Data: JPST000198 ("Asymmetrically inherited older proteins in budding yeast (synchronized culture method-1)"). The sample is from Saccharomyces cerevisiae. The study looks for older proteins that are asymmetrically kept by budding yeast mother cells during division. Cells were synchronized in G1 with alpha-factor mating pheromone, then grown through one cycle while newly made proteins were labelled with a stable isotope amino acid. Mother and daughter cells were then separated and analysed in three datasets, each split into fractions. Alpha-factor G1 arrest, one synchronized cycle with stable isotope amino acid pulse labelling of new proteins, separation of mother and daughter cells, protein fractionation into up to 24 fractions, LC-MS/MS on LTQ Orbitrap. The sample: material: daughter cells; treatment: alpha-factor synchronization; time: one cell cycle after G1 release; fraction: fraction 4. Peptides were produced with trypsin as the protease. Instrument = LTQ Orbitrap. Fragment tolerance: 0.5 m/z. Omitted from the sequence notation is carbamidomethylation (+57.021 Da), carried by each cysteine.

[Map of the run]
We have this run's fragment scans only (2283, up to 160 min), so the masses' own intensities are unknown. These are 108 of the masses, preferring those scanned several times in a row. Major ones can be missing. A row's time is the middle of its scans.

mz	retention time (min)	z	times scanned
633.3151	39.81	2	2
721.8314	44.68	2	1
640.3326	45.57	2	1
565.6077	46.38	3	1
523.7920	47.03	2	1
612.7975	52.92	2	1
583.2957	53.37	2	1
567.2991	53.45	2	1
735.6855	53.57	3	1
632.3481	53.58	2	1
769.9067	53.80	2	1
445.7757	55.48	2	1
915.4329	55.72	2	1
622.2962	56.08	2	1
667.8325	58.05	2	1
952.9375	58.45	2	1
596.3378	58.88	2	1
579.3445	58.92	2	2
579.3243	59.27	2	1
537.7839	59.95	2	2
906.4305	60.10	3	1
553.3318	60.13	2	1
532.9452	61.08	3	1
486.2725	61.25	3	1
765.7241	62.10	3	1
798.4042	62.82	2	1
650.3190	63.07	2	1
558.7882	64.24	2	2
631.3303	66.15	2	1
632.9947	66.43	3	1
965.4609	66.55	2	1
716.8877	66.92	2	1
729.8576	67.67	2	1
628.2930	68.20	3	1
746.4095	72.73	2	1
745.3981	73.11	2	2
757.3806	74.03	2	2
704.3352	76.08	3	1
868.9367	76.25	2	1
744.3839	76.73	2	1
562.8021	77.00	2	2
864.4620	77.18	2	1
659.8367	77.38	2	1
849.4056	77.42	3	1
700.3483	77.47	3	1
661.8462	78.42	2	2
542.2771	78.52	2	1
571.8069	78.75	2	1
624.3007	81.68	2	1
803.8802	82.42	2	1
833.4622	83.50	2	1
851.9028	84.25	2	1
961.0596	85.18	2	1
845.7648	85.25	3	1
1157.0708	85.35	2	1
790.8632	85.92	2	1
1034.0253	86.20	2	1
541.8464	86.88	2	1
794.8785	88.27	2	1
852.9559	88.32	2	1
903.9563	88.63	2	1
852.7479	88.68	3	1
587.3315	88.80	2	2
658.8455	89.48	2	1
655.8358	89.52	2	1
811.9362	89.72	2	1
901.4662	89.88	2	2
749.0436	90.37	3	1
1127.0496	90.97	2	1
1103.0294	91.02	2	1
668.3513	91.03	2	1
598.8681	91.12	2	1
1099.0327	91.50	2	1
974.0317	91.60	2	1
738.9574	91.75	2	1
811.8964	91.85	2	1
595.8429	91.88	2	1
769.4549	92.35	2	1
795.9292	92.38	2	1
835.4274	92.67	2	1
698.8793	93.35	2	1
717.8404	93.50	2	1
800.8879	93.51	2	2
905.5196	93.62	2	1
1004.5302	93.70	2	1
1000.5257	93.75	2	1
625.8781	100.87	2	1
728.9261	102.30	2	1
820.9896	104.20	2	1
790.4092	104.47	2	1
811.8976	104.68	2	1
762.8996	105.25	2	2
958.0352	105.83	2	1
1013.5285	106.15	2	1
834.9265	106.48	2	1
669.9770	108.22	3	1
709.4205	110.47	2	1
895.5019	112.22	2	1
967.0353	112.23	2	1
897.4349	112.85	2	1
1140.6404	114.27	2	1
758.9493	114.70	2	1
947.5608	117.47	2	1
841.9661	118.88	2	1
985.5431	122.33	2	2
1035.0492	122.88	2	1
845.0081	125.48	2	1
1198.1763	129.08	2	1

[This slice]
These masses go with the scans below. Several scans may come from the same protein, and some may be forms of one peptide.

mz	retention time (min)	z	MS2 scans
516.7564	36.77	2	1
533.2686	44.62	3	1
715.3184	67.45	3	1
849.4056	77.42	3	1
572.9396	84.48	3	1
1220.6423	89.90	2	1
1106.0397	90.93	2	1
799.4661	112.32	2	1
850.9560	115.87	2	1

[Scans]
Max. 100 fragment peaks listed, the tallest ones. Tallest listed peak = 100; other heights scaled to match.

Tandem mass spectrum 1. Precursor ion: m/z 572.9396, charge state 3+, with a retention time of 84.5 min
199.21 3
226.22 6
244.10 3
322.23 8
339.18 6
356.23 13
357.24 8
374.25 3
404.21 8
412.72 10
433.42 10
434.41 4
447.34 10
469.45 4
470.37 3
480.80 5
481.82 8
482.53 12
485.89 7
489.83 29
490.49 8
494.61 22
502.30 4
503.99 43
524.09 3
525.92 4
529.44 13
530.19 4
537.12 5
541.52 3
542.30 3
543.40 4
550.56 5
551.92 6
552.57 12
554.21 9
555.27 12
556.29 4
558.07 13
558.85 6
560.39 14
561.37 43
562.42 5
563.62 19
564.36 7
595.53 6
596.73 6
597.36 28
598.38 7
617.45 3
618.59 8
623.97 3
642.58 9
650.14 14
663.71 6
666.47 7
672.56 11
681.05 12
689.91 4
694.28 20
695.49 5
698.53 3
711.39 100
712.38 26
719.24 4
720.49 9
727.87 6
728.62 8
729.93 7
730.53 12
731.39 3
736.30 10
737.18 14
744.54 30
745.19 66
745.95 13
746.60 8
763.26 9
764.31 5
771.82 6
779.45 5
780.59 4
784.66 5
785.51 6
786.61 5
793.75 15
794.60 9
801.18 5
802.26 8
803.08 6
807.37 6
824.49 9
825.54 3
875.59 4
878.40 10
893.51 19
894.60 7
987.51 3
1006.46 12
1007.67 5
Top candidate: LDKPFEYLNDCFR
Match probability: 0.99
Interpreted peaks:
  322.23 y2
  356.23 y5 2+
  412.72 y6 2+
  447.34 b7 2+
  494.61 y7 2+
  503.99 b8 2+
  597.36 y4
  598.38 y4 M+1
  618.59 b10 2+
  681.05 y10 2+
  711.39 y5
  712.38 y5 M+1
  730.53 b6
  731.39 b6 M+1
  745.19 y11 2+
  824.49 y6
  825.54 y6 M+1
  893.51 b7
  894.60 b7 M+1
  987.51 y7

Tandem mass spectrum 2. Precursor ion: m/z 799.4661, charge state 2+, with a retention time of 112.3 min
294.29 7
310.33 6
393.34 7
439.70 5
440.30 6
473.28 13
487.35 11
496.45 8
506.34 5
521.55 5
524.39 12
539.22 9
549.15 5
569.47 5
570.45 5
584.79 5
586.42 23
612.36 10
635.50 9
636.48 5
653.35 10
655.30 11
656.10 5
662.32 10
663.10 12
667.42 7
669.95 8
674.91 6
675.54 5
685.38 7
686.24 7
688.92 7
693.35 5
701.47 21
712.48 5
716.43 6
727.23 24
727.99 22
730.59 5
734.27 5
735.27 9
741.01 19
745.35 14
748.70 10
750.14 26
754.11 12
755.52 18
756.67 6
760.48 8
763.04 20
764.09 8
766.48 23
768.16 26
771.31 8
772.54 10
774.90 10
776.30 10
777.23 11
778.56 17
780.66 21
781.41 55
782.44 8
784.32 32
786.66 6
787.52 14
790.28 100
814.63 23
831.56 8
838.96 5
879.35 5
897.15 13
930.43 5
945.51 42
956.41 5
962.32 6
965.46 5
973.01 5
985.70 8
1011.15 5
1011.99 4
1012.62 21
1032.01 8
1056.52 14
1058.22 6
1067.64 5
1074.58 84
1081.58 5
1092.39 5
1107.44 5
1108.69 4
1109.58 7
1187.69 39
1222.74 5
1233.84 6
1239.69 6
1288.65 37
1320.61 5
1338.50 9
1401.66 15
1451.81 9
Top candidate: VPLTIEMLDINVLK
Match probability: 0.99
Interpreted peaks:
  310.33 b3
  393.34 b4-H2O
  473.28 y4
  496.45 a5
  506.34 b5-H2O
  524.39 b5
  569.47 y5-NH3
  586.42 y5
  635.50 b6-H2O
  636.48 b6-H2O M+1
  653.35 b6
  701.47 y6
  750.14 y13 2+
  766.48 b7-H2O
  784.32 b7
  790.28 prec-H2O 2+
  814.63 y7
  945.51 y8
  1012.62 b9
  1056.52 y9-H2O
  1074.58 y9
  1187.69 y10
  1222.74 b11-NH3
  1239.69 b11
  1288.65 y11
  1320.61 b12-H2O
  1401.66 y12
  1451.81 b13

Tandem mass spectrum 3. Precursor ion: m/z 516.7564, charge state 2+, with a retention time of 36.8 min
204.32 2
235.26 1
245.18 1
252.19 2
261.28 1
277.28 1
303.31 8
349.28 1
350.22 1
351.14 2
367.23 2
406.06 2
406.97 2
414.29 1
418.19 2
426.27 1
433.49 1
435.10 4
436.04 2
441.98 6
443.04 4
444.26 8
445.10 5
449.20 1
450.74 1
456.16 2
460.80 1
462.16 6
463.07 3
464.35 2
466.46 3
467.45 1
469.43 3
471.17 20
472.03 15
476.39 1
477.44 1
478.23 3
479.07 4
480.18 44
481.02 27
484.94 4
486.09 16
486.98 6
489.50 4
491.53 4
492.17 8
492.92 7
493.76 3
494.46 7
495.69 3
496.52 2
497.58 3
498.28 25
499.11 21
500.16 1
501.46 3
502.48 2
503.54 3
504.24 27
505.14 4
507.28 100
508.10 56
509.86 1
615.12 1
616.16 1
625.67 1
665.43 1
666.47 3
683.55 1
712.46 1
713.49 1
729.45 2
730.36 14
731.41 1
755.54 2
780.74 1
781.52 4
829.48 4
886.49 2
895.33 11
Top candidate: HNDLEDVGK(+6)
Match probability: 0.85
Interpreted peaks:
  252.19 b2
  462.16 b4-H2O
  480.18 b4
  507.28 prec-H2O 2+
  666.47 y6
  781.52 y7
  895.33 y8

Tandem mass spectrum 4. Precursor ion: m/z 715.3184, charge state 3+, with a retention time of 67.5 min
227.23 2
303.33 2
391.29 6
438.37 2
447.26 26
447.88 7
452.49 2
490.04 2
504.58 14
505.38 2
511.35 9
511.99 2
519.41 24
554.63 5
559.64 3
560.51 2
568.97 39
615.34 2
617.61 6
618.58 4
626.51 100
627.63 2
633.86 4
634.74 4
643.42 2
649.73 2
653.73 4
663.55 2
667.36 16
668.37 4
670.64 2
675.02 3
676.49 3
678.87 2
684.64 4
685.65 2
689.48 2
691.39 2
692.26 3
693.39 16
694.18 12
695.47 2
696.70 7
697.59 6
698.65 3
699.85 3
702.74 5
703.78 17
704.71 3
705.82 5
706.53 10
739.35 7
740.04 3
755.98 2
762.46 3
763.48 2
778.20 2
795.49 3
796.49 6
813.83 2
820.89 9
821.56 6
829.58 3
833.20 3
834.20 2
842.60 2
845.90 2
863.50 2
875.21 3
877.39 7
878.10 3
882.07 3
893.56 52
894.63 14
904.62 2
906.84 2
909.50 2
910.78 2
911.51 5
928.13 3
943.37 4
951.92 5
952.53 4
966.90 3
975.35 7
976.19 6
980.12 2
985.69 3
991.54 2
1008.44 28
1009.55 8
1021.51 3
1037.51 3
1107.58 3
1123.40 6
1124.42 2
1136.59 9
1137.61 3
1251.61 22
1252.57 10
Top candidate: KGHEYFCDVDPEYITDR
Match probability: 0.99
Interpreted peaks:
  391.29 y3
  447.26 y7 2+
  504.58 y8 2+ or y4
  519.41 b8 2+
  568.97 b9 2+
  615.34 b5
  626.51 b10 2+
  667.36 y5
  668.37 y5 M+1
  675.02 b11 2+
  762.46 b6
  763.48 b6 M+1
  796.49 y6
  820.89 b13 2+
  893.56 y7
  894.63 y7 M+1
  911.51 y14 2+
  928.13 b15 2+
  985.69 b16 2+
  1008.44 y16 2+ or y8
  1037.51 b8
  1107.58 y9
  1136.59 b9
  1137.61 b9 M+1
  1251.61 b10
  1252.57 b10 M+1

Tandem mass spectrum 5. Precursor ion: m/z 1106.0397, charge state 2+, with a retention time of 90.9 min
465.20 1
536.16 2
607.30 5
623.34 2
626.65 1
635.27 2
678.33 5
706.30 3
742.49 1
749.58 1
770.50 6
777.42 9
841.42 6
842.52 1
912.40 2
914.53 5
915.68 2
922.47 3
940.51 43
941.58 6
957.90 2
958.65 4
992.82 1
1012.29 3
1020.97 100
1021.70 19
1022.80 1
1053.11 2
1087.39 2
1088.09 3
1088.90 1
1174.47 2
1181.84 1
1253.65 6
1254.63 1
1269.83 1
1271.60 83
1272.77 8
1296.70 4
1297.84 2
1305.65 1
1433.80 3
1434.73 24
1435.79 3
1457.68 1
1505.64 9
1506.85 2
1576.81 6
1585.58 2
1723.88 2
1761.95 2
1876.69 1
Top candidate: AVPGYFAAYPSEGFQGLDSTK(+6)
Match probability: 0.99
Interpreted peaks:
  607.30 a6
  678.33 a7
  706.30 b7
  777.42 b8
  912.40 a9
  922.47 b9-H2O
  940.51 b9
  958.65 y9
  1020.97 y19 2+
  1271.60 y12
  1272.77 y12 M+1
  1434.73 y13
  1435.79 y13 M+1
  1457.68 b14
  1505.64 y14
  1576.81 y15

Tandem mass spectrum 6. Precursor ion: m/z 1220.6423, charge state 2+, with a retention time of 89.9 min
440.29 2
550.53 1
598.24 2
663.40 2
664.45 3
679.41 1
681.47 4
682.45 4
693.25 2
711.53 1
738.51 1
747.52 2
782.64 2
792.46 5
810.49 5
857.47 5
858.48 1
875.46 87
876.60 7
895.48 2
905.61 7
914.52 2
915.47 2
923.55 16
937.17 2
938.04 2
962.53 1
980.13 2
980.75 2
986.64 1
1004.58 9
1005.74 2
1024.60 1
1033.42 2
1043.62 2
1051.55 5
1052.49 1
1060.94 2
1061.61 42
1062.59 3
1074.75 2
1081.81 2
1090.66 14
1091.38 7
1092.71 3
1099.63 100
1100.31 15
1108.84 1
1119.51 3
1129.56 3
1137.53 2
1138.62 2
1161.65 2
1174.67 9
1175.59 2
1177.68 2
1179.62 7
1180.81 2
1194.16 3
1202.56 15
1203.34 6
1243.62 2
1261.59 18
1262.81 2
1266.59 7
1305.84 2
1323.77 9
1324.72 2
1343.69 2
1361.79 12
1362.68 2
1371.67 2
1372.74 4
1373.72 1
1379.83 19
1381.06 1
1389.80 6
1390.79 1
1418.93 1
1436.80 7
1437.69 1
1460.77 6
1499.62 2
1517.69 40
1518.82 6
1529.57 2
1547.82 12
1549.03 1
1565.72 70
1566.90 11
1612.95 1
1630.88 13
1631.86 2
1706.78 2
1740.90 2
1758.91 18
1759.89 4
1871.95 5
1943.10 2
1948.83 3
Top candidate: LEPGTAIGAIGAQSIGEPGTQMTLK
Match probability: 0.99
Interpreted peaks:
  664.45 b7-H2O
  682.45 b7
  792.46 b9-H2O
  810.49 b9
  857.47 y8-H2O
  875.46 y8
  876.60 y8 M+1
  905.61 b10-H2O
  923.55 b10
  1004.58 y9
  1005.74 y9 M+1
  1051.55 b12
  1052.49 b12 M+1
  1061.61 y10
  1062.59 y10 M+1
  1090.66 y23-H2O 2+
  1099.63 y23 2+
  1174.67 y11
  1175.59 y11 M+1
  1179.62 b13
  1180.81 b13 M+1
  1261.59 y12
  1266.59 b14
  1361.79 b15-H2O
  1372.74 y13-NH3
  1373.72 y13-NH3 M+1
  1379.83 b15
  1389.80 y13
  1390.79 y13 M+1
  1436.80 b16
  1437.69 b16 M+1
  1460.77 y14
  1499.62 y15-H2O
  1517.69 y15
  1518.82 y15 M+1
  1547.82 b17-H2O
  1565.72 b17
  1566.90 b17 M+1
  1630.88 y16
  1631.86 y16 M+1
  1758.91 y18
  1759.89 y18 M+1
  1871.95 y19
  1943.10 y20
  1948.83 b21

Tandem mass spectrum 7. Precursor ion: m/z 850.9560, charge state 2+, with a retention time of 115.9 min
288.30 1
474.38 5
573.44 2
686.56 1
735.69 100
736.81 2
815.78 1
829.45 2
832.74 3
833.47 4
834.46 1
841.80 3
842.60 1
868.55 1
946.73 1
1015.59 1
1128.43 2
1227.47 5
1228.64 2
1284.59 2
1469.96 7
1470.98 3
Top candidate: ACPPSELLFLVGEIR
Match probability: 0.99
Interpreted peaks:
  288.30 y2
  474.38 y4
  573.44 y5
  686.56 y6
  735.69 y13 2+
  833.47 y7
  834.46 y7 M+1
  868.55 b8
  1015.59 b9
  1469.96 y13
  1470.98 y13 M+1

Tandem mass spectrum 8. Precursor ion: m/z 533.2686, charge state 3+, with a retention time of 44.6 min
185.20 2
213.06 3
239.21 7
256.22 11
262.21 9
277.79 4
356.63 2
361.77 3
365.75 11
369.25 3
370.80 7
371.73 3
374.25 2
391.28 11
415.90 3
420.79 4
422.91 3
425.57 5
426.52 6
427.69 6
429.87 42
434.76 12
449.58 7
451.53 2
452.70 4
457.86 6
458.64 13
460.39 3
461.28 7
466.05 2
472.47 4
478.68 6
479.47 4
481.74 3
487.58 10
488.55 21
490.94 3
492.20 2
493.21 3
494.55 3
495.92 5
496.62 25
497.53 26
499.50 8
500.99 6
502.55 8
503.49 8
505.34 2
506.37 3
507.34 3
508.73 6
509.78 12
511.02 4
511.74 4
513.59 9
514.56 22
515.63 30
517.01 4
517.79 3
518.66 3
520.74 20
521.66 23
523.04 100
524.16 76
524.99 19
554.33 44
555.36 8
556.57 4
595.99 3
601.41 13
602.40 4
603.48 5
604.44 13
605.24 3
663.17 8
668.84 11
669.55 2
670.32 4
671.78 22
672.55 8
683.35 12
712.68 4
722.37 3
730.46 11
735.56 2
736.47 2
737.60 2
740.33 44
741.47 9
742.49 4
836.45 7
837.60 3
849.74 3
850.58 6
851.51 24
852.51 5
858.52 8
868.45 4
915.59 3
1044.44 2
Top candidate: (ac)-MASSVPGPIDLPESR
Match probability: 0.90
Interpreted peaks:
  262.21 y2
  391.28 y3
  488.55 y4
  601.41 y5
  602.40 y5 M+1
  604.44 b12 2+

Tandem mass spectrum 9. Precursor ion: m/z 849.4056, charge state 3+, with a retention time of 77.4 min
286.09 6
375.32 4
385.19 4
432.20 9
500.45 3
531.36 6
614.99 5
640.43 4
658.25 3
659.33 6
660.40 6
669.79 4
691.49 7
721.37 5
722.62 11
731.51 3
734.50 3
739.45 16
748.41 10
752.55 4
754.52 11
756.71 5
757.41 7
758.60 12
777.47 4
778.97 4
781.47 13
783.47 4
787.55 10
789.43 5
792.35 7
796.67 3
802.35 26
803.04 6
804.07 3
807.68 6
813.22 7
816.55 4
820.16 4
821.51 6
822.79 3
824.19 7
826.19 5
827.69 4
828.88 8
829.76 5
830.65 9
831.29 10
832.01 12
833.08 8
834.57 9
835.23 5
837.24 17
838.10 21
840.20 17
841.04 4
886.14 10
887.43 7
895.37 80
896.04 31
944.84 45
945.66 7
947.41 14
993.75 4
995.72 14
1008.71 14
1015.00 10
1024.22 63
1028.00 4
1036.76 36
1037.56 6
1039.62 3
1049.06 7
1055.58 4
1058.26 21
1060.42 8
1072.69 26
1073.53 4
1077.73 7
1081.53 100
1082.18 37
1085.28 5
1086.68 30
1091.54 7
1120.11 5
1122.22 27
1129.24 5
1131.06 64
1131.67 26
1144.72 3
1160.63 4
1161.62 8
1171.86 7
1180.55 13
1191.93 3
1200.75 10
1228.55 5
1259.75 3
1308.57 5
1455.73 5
Top candidate: GEVVDGTVVSCSQHGFEVQVGPMK
Match probability: 0.99
Interpreted peaks:
  286.09 b3
  375.32 y3
  385.19 b4
  432.20 y4
  531.36 y5
  658.25 b7
  659.33 y6
  722.62 y13 2+
  739.45 b8-H2O
  754.52 y21 3+
  757.41 b8
  758.60 y7
  787.55 y22 3+
  802.35 y14 2+
  830.65 b16 2+ or y23 3+
  886.14 b17-H2O 2+
  887.43 y8
  895.37 y16 2+ or b17 2+
  944.84 y17 2+ or b18 2+
  995.72 y18 2+
  1008.71 b19 2+
  1015.00 y19-H2O 2+
  1024.22 y19 2+
  1058.26 b20 2+
  1072.69 y20-H2O 2+
  1081.53 y20 2+
  1086.68 b21 2+
  1091.54 y10
  1122.22 y21-H2O 2+
  1131.06 y21 2+
  1180.55 y22 2+
  1200.75 b23 2+
  1228.55 y11
  1455.73 b14

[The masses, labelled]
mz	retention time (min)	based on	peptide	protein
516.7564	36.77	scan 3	HNDLEDVGK(+6)	ALA1
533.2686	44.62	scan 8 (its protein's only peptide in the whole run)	(ac)-MASSVPGPIDLPESR	FSF1 (rests on one peptide)
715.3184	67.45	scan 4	KGHEYFCDVDPEYITDR	CKB2
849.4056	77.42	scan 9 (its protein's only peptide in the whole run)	GEVVDGTVVSCSQHGFEVQVGPMK	RPB7 (rests on one peptide)
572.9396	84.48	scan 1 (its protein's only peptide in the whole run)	LDKPFEYLNDCFR	UFD2 (rests on one peptide)
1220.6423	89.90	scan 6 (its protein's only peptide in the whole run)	LEPGTAIGAIGAQSIGEPGTQMTLK	RPO31 (rests on one peptide)
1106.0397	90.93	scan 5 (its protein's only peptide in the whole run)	AVPGYFAAYPSEGFQGLDSTK(+6)	PMU1 (rests on one peptide)
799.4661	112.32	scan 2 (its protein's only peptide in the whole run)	VPLTIEMLDINVLK	KIN1 (rests on one peptide)
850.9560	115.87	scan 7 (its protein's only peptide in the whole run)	ACPPSELLFLVGEIR	HEM4 (rests on one peptide)